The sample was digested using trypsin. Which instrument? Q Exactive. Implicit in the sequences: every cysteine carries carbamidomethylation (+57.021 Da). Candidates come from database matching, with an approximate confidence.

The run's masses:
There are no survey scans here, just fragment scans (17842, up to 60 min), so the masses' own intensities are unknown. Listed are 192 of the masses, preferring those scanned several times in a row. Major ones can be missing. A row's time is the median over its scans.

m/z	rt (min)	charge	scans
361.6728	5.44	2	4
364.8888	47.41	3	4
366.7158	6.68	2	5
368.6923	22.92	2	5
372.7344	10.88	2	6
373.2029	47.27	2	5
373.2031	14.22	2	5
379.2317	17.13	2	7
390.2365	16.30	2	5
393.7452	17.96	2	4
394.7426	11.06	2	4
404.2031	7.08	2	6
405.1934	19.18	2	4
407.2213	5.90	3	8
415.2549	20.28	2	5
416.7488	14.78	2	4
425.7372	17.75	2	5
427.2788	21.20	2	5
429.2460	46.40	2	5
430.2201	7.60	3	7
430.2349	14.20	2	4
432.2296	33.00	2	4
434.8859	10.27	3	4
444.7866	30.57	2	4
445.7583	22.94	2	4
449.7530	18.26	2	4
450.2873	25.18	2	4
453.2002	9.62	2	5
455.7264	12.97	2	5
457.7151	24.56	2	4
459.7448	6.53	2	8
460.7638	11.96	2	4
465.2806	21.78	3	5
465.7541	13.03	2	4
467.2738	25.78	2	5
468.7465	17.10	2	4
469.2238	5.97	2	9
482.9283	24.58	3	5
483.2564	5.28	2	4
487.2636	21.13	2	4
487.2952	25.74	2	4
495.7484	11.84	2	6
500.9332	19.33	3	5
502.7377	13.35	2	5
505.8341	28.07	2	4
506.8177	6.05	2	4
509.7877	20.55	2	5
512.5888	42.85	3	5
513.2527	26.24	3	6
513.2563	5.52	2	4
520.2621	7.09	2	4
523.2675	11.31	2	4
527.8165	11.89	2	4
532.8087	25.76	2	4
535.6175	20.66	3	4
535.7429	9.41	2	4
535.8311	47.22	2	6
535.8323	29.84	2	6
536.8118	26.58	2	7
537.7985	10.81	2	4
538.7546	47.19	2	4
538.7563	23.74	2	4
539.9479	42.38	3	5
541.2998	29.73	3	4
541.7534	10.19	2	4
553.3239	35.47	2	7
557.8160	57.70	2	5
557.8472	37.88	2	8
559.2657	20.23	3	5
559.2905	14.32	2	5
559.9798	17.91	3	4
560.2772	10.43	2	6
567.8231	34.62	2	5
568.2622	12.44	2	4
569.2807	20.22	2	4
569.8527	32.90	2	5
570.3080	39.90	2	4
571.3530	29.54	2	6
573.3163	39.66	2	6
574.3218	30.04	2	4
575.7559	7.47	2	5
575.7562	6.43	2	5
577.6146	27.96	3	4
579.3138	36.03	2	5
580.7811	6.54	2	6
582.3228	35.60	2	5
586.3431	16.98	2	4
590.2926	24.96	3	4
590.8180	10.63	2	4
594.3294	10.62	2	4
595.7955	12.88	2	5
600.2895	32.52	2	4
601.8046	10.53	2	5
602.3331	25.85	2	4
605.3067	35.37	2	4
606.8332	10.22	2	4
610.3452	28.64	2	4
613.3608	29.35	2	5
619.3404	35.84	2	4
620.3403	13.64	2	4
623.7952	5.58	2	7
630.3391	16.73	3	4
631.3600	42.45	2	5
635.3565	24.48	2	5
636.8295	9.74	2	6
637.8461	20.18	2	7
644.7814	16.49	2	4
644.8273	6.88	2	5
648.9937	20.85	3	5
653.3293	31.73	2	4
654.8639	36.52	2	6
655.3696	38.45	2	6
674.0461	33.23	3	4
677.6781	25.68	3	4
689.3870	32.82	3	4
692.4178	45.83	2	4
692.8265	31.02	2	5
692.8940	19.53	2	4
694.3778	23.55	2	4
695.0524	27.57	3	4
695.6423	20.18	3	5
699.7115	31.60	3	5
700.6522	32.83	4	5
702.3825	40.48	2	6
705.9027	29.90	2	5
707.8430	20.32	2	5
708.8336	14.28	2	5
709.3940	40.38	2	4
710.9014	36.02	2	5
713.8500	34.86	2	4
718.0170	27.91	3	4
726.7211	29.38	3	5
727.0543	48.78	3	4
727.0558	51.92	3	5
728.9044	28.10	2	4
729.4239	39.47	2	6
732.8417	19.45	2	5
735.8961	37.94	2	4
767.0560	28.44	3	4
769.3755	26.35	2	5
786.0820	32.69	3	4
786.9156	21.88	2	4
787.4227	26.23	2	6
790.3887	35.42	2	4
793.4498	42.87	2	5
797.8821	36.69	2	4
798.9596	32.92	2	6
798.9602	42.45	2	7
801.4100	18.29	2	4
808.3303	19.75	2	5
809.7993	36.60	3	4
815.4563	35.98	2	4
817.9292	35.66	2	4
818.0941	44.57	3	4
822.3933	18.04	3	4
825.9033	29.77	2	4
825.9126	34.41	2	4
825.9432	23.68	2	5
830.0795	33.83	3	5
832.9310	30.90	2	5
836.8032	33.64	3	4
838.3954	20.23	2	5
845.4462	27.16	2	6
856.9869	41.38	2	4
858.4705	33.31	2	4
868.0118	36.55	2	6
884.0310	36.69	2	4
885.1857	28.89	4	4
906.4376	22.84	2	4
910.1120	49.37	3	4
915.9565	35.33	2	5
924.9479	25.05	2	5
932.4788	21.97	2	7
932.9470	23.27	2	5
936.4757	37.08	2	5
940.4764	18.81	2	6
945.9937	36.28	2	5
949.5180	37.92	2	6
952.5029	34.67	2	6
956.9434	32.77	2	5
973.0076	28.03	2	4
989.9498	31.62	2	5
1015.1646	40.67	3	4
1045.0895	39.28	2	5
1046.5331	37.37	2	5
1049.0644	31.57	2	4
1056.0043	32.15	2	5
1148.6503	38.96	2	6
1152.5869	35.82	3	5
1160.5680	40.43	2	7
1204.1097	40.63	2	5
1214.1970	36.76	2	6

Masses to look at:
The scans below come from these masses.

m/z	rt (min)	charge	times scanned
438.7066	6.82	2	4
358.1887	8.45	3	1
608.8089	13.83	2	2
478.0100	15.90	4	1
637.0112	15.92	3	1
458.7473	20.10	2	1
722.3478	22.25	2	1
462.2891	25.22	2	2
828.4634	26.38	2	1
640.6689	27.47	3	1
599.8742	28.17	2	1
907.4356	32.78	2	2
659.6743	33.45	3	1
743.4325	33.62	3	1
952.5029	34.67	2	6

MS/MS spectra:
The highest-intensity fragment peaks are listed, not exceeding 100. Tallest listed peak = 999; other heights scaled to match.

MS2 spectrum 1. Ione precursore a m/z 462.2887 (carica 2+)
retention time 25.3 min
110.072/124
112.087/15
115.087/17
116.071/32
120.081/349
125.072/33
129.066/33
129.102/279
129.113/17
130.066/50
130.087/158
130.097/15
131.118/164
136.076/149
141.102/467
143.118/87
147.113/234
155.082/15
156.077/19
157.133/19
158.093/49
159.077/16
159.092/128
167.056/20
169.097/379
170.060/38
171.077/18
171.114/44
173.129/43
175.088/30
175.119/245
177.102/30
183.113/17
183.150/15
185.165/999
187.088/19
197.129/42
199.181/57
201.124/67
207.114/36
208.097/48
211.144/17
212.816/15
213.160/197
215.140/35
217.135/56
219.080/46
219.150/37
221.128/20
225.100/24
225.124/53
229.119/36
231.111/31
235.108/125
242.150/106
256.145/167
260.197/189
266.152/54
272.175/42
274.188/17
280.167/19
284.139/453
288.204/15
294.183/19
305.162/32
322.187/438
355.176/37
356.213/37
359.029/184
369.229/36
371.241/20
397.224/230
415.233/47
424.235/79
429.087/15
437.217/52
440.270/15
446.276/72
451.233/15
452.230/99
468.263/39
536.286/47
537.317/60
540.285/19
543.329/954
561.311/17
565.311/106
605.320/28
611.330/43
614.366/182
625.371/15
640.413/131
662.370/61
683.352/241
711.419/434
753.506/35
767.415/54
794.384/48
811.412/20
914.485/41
Leading candidate: VLPAPWLK
Confidence in the match: 95%
Competing matches: none
Assignments: y1 at 147.11, y2 at 260.20, y3 at 446.28, y4 at 543.33, y5 at 614.37, y6 at 711.42, y6++ at 356.21, b2 at 213.16, y1-H2O at 129.10, y1-NH3 at 130.09, a2 at 185.17, internal-PAP at 266.15, internal-APW at 355.18, internal-PWL at 397.22, internal-PAPW at 452.23, internal-APWL at 468.26, internal-PAPWL at 565.31, Imm-W at 159.09

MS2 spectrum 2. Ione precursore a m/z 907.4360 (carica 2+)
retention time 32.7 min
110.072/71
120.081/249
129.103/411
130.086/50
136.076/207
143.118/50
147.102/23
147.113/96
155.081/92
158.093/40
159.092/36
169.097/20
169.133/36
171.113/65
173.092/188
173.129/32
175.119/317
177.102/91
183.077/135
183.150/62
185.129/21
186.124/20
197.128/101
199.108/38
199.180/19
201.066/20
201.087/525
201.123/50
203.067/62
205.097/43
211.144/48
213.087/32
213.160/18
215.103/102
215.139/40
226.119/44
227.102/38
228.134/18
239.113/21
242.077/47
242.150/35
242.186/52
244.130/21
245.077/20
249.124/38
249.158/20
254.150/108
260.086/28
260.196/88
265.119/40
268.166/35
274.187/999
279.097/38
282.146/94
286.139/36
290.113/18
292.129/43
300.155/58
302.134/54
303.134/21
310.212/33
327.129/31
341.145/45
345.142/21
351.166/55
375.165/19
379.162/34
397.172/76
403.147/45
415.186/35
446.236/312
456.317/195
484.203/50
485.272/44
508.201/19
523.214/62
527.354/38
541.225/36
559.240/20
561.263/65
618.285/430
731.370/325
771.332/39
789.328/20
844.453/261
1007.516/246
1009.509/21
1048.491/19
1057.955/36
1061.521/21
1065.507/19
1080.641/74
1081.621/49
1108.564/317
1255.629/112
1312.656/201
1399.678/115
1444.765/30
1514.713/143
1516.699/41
Leading candidate: EAVDSGFTYLLGDGDVR
Confidence in the match: 99%
Competing matches: none
Assignments: y1 at 175.12, y2 at 274.19, y4 at 446.24, y5 at 561.26, y6 at 618.29, y7 at 731.37, y8 at 844.45, y9 at 1007.52, y10 at 1108.56, y11 at 1255.63, y12 at 1312.66, y13 at 1399.68, y14 at 1514.71, b2 at 201.09, b3 at 300.16, b4 at 415.19, b6 at 559.24, y1-NH3 at 158.09, b2-H2O at 183.08, b3-H2O at 282.15, b4-H2O at 397.17, b5-H2O at 484.20, b6-H2O at 541.23, a2 at 173.09, internal-AV-CO at 143.12, internal-AV at 171.11, internal-GF-CO at 177.10, internal-DS at 203.07, internal-GF at 205.10, internal-VD at 215.10, internal-DSG-H2O at 242.08, internal-FT at 249.12, internal-DSG at 260.09, internal-TY at 265.12, internal-AVD at 286.14, internal-SGF at 292.13, internal-VDS at 302.13, Imm-F at 120.08, Imm-Y at 136.08

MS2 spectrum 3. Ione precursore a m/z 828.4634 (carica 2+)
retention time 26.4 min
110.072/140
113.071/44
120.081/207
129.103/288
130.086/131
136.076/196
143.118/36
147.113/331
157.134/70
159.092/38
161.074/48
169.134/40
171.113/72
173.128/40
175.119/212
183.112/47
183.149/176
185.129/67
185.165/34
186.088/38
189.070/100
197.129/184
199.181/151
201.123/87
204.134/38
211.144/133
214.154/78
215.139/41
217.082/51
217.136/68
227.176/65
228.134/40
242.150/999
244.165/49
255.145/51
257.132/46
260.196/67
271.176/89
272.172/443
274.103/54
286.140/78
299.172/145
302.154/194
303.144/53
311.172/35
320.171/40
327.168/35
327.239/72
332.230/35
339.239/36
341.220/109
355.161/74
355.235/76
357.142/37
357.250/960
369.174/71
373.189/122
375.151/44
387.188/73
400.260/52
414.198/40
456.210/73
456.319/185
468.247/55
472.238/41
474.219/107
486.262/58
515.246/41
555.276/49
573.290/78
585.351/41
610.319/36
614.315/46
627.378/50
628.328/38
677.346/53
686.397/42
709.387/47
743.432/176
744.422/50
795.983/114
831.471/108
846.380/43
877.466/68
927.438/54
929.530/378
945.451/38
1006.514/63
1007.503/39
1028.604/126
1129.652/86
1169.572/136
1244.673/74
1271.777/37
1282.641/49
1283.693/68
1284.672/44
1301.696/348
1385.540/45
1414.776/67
Leading candidate: GAIIGDTVVSGTEVPIK
Confidence in the match: 99%
Competing matches: none
Assignments: y1 at 147.11, y2 at 260.20, y3 at 357.25, y4 at 456.32, y7 at 743.43, y9 at 929.53, y10 at 1028.60, y11 at 1129.65, y12 at 1244.67, y13 at 1301.70, y14 at 1414.78, b3 at 242.15, b4 at 355.24, b7 at 628.33, y1-H2O at 129.10, y1-NH3 at 130.09, y3-H2O at 339.24, y13-H2O at 1283.69, y13-NH3 at 1284.67, b7-H2O at 610.32, b8-H2O at 709.39, a3 at 214.15, a4 at 327.24, internal-IG-CO at 143.12, internal-AI-CO at 157.13, internal-VP-CO at 169.13, internal-IG at 171.11, internal-TV-CO at 173.13, internal-TV-H2O at 183.11, internal-PI-CO at 183.15, internal-AI at 185.13, internal-VP at 197.13, internal-II-CO at 199.18, internal-TV at 201.12, internal-PI at 211.14, internal-DT at 217.08, internal-II at 227.18, internal-GDT at 274.10, internal-IGD at 286.14, internal-SGTE at 375.15, internal-IGDT at 387.19

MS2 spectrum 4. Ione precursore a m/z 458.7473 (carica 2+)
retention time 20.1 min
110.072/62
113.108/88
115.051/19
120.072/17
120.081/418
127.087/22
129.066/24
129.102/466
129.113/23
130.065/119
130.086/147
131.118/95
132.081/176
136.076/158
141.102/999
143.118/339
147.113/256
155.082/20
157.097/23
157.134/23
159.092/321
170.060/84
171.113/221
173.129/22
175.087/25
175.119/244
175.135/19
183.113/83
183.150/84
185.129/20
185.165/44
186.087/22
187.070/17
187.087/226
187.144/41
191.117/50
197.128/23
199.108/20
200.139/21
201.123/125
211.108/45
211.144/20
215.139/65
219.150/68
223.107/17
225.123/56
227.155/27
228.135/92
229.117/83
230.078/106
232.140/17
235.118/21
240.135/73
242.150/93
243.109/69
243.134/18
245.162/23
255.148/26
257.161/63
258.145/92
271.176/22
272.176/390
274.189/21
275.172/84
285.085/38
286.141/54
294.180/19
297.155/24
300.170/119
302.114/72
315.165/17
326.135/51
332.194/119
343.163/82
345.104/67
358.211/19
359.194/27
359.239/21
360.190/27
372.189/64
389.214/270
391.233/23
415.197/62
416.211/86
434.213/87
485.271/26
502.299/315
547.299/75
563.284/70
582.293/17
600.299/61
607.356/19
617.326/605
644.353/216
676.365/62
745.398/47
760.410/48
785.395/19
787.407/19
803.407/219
Leading candidate: LWDLGGQK
Confidence in the match: 99%
Competing matches: none
Assignments: y1 at 147.11, y2 at 275.17, y3 at 332.19, y4 at 389.21, y5 at 502.30, y6 at 617.33, y7 at 803.41, b2 at 300.17, b3 at 415.20, y1-H2O at 129.10, y1-NH3 at 130.09, y2-H2O at 257.16, y2-NH3 at 258.15, y3-NH3 at 315.17, y4-NH3 at 372.19, y5-NH3 at 485.27, y6-NH3 at 600.30, y7-H2O at 785.40, a2 at 272.18, internal-LGG at 228.14, internal-GGQ at 243.11, internal-DLG at 286.14, internal-DLGG at 343.16, Imm-W at 159.09

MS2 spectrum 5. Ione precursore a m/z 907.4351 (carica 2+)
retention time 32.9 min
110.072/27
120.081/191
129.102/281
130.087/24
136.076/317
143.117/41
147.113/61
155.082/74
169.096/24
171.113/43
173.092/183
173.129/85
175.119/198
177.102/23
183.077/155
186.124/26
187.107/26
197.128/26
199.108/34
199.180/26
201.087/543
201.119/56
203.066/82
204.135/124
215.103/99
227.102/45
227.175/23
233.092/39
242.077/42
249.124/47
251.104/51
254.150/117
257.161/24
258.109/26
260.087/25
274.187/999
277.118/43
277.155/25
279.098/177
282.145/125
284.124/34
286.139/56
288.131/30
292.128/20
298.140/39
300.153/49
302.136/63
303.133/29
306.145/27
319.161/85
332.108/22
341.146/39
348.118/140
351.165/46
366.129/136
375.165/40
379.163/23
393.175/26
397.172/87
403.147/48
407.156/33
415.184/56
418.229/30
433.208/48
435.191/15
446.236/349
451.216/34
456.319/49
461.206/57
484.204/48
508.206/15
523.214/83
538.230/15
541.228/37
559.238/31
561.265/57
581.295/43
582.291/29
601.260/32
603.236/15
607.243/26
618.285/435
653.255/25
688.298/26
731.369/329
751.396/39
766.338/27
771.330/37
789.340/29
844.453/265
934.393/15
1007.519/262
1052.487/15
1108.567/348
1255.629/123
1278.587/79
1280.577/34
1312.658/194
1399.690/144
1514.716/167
The same precursor as scan 2 and at about the same time. The peaks in common include scan 2's y7, y8, y9, y10, y11, y12, y13 and y14.
Leading candidate: EAVDSGFTYLLGDGDVR
Confidence in the match: 99%
Competing matches: none
Assignments: y1 at 175.12, y2 at 274.19, y4 at 446.24, y5 at 561.27, y6 at 618.29, y7 at 731.37, y8 at 844.45, y9 at 1007.52, y10 at 1108.57, y11 at 1255.63, y12 at 1312.66, y13 at 1399.69, y14 at 1514.72, b2 at 201.09, b3 at 300.15, b4 at 415.18, b6 at 559.24, y2-NH3 at 257.16, y6-NH3 at 601.26, b2-H2O at 183.08, b3-H2O at 282.15, b4-H2O at 397.17, b5-H2O at 484.20, b6-H2O at 541.23, b7-H2O at 688.30, b8-H2O at 789.34, a2 at 173.09, internal-AV-CO at 143.12, internal-AV at 171.11, internal-VD-CO at 187.11, internal-LL-CO at 199.18, internal-DS at 203.07, internal-VD at 215.10, internal-LL at 227.18, internal-DSG-H2O at 242.08, internal-FT at 249.12, internal-DSG at 260.09, internal-YL at 277.16, internal-VDS-H2O at 284.12, internal-AVD at 286.14, internal-SGF at 292.13, internal-VDS at 302.14, internal-GFT at 306.15, internal-SGFT at 393.18, internal-DSGF at 407.16, Imm-F at 120.08, Imm-Y at 136.08

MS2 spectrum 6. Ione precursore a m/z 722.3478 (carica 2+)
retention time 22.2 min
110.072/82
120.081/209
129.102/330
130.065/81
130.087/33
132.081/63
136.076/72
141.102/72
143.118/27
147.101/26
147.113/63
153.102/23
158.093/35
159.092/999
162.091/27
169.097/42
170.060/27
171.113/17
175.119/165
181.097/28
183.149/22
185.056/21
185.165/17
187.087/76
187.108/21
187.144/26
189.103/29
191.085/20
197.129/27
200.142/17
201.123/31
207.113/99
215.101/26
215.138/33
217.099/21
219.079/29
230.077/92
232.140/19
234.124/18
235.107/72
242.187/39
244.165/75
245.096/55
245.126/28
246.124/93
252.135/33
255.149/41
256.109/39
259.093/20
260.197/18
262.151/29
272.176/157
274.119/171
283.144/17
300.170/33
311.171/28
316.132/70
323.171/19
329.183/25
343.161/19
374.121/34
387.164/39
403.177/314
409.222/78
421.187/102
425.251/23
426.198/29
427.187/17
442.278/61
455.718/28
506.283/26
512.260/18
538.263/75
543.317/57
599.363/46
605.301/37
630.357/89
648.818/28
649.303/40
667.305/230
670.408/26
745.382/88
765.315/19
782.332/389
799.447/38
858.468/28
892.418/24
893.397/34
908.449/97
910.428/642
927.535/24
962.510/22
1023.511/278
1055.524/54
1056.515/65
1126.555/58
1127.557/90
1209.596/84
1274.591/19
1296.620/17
Leading candidate: APMSFYDSTPLGR via the M+2 peak
Confidence in the match: 45%
Competing matches: APMSFYDSTPIGR via the M+2 peak (prob. 45%)
Assignments for the leading candidate: y1 at 175.12, y2 at 232.14, y4 at 442.28, y6 at 630.36, y7 at 745.38, y8 at 908.45, y9 at 1055.52, b2 at 169.10, y1-NH3 at 158.09, y4-NH3 at 425.25, a2 at 141.10, Imm-F at 120.08, Imm-Y at 136.08

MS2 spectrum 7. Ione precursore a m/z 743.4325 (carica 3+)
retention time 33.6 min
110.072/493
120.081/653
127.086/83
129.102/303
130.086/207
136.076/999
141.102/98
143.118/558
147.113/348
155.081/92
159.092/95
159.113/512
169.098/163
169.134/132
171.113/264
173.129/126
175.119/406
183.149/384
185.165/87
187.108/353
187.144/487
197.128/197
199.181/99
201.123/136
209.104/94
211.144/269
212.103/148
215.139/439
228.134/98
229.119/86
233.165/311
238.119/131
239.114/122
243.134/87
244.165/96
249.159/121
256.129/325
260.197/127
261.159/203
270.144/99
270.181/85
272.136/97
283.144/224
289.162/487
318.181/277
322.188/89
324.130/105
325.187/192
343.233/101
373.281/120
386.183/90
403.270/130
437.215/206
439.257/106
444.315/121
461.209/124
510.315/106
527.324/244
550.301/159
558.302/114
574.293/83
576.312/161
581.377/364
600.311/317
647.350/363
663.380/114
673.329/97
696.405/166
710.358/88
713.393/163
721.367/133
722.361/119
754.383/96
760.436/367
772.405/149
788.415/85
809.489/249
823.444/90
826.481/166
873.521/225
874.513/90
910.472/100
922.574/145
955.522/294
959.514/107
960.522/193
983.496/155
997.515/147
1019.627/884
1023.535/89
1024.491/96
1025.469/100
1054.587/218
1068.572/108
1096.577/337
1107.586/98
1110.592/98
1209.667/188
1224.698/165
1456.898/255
Leading candidate: VSSLFTHPNLLPLLDHAIIK
Confidence in the match: 99%
Competing matches: none
Assignments: y1 at 147.11, y2 at 260.20, y3 at 373.28, y3++ at 187.14, y4 at 444.32, y5 at 581.38, y6 at 696.41, y7 at 809.49, y8 at 922.57, y9 at 1019.63, y9++ at 510.32, y13 at 1456.90, b2 at 187.11, b7 at 772.41, b9 at 983.50, b10 at 1096.58, b11 at 1209.67, y1-H2O at 129.10, y1-NH3 at 130.09, b2-H2O at 169.10, b3-H2O at 256.13, b7-H2O at 754.38, a2 at 159.11, internal-HAI at 322.19, internal-DHA at 324.13, internal-PNL at 325.19, internal-FTH at 386.18, internal-LDHA at 437.22, internal-PLLD at 439.26, internal-PLLDH at 576.31, internal-PLLDHA at 647.35, Imm-H at 110.07, Imm-F at 120.08

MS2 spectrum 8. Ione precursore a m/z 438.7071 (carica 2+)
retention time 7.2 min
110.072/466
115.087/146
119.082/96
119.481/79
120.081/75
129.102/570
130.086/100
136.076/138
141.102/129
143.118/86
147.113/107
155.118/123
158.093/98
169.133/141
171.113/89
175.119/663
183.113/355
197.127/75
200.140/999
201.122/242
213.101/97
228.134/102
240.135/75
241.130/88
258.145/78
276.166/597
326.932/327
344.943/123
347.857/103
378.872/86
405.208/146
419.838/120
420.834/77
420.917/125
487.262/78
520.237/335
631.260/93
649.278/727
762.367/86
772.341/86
Leading candidate: NLEDETR
Confidence in the match: 99%
Competing matches: none
Assignments: y1 at 175.12, y2 at 276.17, y3 at 405.21, y4 at 520.24, y5 at 649.28, y6 at 762.37, b2 at 228.13, y1-NH3 at 158.09, y5-H2O at 631.26, a2 at 200.14

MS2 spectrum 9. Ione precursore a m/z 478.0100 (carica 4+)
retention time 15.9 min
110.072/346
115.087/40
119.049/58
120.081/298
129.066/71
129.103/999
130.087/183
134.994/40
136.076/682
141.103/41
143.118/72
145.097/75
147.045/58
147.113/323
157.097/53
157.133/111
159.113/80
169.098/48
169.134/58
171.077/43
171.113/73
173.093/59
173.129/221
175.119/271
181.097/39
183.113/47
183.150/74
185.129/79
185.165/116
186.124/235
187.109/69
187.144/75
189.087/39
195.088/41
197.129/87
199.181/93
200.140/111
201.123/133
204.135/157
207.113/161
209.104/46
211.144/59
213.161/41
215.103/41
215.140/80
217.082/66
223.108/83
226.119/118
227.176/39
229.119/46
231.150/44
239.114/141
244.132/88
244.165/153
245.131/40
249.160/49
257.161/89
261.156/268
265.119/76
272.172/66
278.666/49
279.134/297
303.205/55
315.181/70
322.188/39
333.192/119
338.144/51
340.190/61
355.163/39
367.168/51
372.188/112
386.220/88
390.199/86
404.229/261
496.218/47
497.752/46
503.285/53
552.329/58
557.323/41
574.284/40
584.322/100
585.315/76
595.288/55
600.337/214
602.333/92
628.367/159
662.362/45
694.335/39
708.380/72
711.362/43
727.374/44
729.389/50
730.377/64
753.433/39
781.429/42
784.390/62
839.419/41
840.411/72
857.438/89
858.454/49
Leading candidate: AGKFPTLVTHQEPLENK
Confidence in the match: 99%
Competing matches: none
Assignments: y1 at 147.11, y2 at 261.16, y3 at 390.20, y4 at 503.29, y5 at 600.34, y7 at 857.44, y8++ at 497.75, b2 at 129.07, b3 at 257.16, b4 at 404.23, b6 at 602.33, y1-H2O at 129.10, y1-NH3 at 130.09, y2-NH3 at 244.13, y3-H2O at 372.19, y6-H2O at 711.36, y7-NH3 at 840.41, b3-H2O++ at 120.08, b4-H2O at 386.22, b6-H2O at 584.32, internal-GKF at 333.19, internal-EPL at 340.19, internal-QEP at 355.16, internal-THQE at 496.22, Imm-H at 110.07

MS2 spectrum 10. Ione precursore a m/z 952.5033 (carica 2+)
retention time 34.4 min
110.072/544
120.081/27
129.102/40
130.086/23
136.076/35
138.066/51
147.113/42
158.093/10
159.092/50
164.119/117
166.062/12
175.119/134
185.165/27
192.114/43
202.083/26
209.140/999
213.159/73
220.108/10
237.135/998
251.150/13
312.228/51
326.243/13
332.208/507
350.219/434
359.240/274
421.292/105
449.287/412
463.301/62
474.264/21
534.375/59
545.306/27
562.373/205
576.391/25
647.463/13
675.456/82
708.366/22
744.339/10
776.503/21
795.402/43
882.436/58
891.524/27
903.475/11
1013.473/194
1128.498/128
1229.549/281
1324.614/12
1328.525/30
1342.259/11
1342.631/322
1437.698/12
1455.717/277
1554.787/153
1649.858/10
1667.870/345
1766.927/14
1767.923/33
Leading candidate: HVLVILTDMSSYADALR
Confidence in the match: 99%
Competing matches: none
Assignments: y1 at 175.12, y3 at 359.24, y4 at 474.26, y5 at 545.31, y6 at 708.37, y7 at 795.40, y8 at 882.44, y9 at 1013.47, y10 at 1128.50, y11 at 1229.55, y12 at 1342.63, y13 at 1455.72, y14 at 1554.79, y15 at 1667.87, y16 at 1766.93, b2 at 237.14, b3 at 350.22, b4 at 449.29, b5 at 562.37, b6 at 675.46, b7 at 776.50, b8 at 891.52, y1-NH3 at 158.09, y12-H2O at 1324.61, y13-H2O at 1437.70, y15-H2O at 1649.86, b3-H2O at 332.21, a2 at 209.14, a4 at 421.29, a5 at 534.38, a6 at 647.46, internal-VL-CO at 185.17, internal-VL at 213.16, internal-VLV at 312.23, internal-LVI at 326.24, Imm-H at 110.07, Imm-Y at 136.08

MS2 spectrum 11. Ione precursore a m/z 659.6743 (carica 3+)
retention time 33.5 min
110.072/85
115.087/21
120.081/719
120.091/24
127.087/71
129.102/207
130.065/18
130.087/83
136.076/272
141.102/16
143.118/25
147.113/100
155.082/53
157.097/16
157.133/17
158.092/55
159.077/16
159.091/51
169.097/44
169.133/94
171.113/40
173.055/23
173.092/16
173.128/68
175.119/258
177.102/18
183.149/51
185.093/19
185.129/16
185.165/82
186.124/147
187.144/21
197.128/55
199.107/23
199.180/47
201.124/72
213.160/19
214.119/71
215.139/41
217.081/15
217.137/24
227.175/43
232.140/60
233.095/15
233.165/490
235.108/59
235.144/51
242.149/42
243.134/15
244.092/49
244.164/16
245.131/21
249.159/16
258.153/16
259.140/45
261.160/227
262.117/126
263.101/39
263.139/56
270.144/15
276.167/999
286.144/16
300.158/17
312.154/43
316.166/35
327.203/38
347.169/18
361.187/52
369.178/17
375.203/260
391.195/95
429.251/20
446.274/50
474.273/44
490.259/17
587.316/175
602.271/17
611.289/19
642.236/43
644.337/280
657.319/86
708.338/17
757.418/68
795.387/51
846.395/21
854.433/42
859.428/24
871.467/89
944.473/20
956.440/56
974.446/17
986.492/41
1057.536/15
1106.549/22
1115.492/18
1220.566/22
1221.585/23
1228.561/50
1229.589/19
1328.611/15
Leading candidate: no peptide assigned

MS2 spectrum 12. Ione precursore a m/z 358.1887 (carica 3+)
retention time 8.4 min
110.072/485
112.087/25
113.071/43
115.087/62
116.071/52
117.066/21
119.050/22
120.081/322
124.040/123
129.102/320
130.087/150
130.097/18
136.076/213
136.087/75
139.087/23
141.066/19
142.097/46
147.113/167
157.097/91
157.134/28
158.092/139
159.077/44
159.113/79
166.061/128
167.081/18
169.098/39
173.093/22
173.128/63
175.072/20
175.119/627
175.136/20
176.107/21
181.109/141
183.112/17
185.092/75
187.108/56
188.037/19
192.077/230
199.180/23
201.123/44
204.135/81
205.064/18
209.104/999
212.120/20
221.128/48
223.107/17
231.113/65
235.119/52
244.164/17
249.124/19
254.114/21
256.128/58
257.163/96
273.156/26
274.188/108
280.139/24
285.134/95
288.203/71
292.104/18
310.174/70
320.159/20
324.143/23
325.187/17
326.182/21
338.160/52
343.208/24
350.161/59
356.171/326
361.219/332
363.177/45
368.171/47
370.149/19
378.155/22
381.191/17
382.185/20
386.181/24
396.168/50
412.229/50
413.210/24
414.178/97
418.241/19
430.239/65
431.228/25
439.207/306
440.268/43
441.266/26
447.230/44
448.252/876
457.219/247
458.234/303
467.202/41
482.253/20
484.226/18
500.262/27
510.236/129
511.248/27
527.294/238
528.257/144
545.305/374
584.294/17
Leading candidate: AHFTAPSSVR
Confidence in the match: 99%
Competing matches: none
Assignments: y1 at 175.12, y2 at 274.19, y3 at 361.22, y4 at 448.25, y5 at 545.31, y5++ at 273.16, b2 at 209.10, b3 at 356.17, b4 at 457.22, b5 at 528.26, y1-NH3 at 158.09, y2-NH3 at 257.16, y3-H2O at 343.21, y4-H2O at 430.24, y4-NH3 at 431.23, y5-H2O at 527.29, b3-H2O at 338.16, b4-H2O at 439.21, a2 at 181.11, a5 at 500.26, internal-PS-CO at 157.10, internal-SV-CO at 159.11, internal-PS-H2O at 167.08, internal-AP at 169.10, internal-TA at 173.09, internal-SS at 175.07, internal-PS at 185.09, internal-SV at 187.11, internal-FT-CO at 221.13, internal-FT-H2O at 231.11, internal-FT at 249.12, internal-APS at 256.13, internal-HF at 285.13, internal-FTA at 320.16, internal-HFT-H2O at 368.17, internal-HFT at 386.18, Imm-H at 110.07, Imm-R-NH3 at 112.09, Imm-F at 120.08

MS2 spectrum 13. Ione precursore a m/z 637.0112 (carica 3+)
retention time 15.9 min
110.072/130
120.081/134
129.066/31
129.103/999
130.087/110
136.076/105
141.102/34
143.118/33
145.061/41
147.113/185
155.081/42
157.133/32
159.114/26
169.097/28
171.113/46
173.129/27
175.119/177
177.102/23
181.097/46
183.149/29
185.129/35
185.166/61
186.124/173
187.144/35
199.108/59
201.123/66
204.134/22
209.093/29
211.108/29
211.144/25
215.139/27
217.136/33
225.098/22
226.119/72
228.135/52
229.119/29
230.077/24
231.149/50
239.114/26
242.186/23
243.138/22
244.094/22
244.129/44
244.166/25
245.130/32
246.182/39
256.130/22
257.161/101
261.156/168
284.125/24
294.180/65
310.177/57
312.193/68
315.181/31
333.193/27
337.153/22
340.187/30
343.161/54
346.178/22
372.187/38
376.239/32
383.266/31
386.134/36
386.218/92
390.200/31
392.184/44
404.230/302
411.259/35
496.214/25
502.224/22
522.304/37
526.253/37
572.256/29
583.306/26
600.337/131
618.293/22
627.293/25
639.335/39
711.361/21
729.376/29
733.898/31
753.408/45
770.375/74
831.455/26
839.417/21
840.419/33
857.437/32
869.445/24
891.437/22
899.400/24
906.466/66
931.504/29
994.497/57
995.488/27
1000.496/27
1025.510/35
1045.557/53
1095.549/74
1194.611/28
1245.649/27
The same neutral mass as scan 9, at another charge and at about the same time. The peaks in common include scan 9's b2, b3, b4, y1, y2, y3, y5 and y7.
Leading candidate: AGKFPTLVTHQEPLENK
Confidence in the match: 99%
Competing matches: none
Assignments: y1 at 147.11, y2 at 261.16, y3 at 390.20, y5 at 600.34, y6 at 729.38, y7 at 857.44, y8 at 994.50, y9 at 1095.55, y10 at 1194.61, y13++ at 753.41, b2 at 129.07, b3 at 257.16, b4 at 404.23, y1-H2O at 129.10, y1-NH3 at 130.09, y2-NH3 at 244.13, y3-H2O at 372.19, y4-H2O++ at 243.14, y5-NH3 at 583.31, y6-H2O at 711.36, y7-NH3 at 840.42, b3-H2O++ at 120.08, b4-H2O at 386.22, internal-PTL-H2O at 294.18, internal-PTL at 312.19, internal-GKF at 333.19, internal-EPL at 340.19, internal-FPT at 346.18, internal-PTLV at 411.26, internal-THQE at 496.21, Imm-H at 110.07

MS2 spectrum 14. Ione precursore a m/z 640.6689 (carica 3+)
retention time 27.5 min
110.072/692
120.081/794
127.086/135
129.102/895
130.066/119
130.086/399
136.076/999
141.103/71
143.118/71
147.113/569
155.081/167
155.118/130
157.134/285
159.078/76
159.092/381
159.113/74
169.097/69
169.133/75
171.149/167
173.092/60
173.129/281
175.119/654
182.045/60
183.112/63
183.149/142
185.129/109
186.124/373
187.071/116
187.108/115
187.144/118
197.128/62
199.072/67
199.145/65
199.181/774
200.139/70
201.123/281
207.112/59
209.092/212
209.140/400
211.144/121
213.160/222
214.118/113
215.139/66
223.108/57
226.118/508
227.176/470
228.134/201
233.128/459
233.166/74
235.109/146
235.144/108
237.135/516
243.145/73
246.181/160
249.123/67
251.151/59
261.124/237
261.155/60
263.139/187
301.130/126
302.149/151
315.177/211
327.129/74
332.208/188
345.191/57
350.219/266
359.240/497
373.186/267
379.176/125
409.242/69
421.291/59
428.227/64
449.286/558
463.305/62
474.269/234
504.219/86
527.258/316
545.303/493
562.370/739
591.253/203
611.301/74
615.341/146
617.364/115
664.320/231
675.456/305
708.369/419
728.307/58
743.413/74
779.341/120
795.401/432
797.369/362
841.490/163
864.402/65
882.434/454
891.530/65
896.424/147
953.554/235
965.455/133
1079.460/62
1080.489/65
Against scan 10, this peptide measures about 15.99 Da heavier. The peaks in common include that scan's b8, y1, y3, y4, y5, y6, y7 and y8.
Leading candidate: HVLVILTDM[Oxidation]SSYADALR
Confidence in the match: 99%
Competing matches: none
Assignments: y1 at 175.12, y3 at 359.24, y4 at 474.27, y5 at 545.30, y6 at 708.37, y7 at 795.40, y8 at 882.43, b2 at 237.14, b3 at 350.22, b4 at 449.29, b5 at 562.37, b6 at 675.46, b8 at 891.53, b3-H2O at 332.21, a2 at 209.14, a4 at 421.29, Imm-H at 110.07, Imm-Y at 136.08

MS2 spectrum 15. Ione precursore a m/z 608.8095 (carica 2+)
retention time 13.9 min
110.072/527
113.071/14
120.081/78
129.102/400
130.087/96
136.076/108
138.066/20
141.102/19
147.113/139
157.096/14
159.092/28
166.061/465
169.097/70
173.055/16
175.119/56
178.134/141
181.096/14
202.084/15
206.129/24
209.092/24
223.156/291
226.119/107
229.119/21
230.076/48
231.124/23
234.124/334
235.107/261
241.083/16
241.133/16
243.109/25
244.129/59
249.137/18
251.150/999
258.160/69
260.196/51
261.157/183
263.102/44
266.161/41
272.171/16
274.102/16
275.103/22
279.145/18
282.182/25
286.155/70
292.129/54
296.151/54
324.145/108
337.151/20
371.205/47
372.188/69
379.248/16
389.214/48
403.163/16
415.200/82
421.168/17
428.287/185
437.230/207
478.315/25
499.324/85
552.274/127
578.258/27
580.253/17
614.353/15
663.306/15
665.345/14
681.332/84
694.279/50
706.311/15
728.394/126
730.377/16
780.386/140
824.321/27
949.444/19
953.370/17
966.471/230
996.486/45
Leading candidate: LHWVEYQNK
Confidence in the match: 99%
Competing matches: none
Assignments: y1 at 147.11, y2 at 261.16, y3 at 389.21, y4 at 552.27, y5 at 681.33, y6 at 780.39, y7 at 966.47, b2 at 251.15, b3 at 437.23, b5 at 665.35, y1-H2O at 129.10, y1-NH3 at 130.09, y2-NH3 at 244.13, y3-H2O at 371.21, y3-NH3 at 372.19, y5-H2O at 663.31, y7-NH3 at 949.44, a2 at 223.16, internal-VE at 229.12, internal-QN at 243.11, internal-WV-CO at 258.16, internal-WV at 286.16, internal-YQ at 292.13, internal-HW-CO at 296.15, internal-HW at 324.15, internal-WVE at 415.20, internal-WVEY at 578.26, Imm-H at 110.07, Imm-Y at 136.08, Imm-W at 159.09
Further peaks fit a co-eluting peptide: KHIVGMTGDGVNDAPALK, charge 3, m/z 608.32; its peaks: y2 at 260.20, b2 at 266.16, b3 at 379.25, y4 at 428.29, b4 at 478.32, y5 at 499.32, y6 at 614.35, y7 at 728.39

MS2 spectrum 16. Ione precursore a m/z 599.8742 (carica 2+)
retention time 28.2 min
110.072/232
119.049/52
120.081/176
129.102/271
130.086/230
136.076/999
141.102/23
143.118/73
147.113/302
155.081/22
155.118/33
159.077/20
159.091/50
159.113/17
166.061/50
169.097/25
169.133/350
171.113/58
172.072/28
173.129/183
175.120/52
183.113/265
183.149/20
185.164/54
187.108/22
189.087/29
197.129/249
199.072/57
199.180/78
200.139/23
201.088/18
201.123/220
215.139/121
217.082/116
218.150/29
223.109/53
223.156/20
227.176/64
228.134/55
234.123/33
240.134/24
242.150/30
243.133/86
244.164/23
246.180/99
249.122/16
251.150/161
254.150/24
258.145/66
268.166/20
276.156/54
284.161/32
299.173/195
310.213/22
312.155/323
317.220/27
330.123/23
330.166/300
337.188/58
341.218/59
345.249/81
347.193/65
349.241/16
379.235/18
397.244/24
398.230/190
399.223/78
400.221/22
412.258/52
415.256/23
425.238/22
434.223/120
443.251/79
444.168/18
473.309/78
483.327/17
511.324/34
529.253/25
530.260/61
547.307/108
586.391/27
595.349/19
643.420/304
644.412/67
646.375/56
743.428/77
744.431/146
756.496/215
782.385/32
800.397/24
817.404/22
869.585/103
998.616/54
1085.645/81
Leading candidate: LSELLGLQVVK
Confidence in the match: 99%
Competing matches: none
Assignments: y1 at 147.11, y2 at 246.18, y3 at 345.25, y4 at 473.31, y5 at 586.39, y6 at 643.42, y7 at 756.50, y8 at 869.59, y9 at 998.62, y10 at 1085.65, b2 at 201.12, b3 at 330.17, b4 at 443.25, y1-H2O at 129.10, y1-NH3 at 130.09, b2-H2O at 183.11, b3-H2O at 312.16, b4-H2O at 425.24, b6-H2O at 595.35, a2 at 173.13, a4 at 415.26, internal-GLQ at 299.17, internal-LQV at 341.22, internal-LGLQ at 412.26
Further peaks fit a co-eluting peptide: IHFMLSSYAPVISAEK, charge 3, m/z 598.32; its peaks: b2 at 251.15, y2 at 276.16, y3 at 347.19, y4 at 434.22, y5 at 547.31, y6 at 646.38, y7 at 743.43

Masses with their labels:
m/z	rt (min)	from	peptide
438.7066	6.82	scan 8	NLEDETR
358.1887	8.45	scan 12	AHFTAPSSVR
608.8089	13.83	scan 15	LHWVEYQNK
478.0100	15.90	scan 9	AGKFPTLVTHQEPLENK
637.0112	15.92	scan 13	AGKFPTLVTHQEPLENK
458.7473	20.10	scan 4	LWDLGGQK
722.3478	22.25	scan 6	APMSFYDSTPLGR via the M+2 peak (I or L uncertain)
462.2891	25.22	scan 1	VLPAPWLK
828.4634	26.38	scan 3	GAIIGDTVVSGTEVPIK
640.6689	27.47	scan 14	HVLVILTDM[Oxidation]SSYADALR
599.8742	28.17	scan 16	LSELLGLQVVK
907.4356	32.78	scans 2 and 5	EAVDSGFTYLLGDGDVR
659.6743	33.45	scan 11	unlabelled
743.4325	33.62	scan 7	VSSLFTHPNLLPLLDHAIIK
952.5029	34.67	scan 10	HVLVILTDMSSYADALR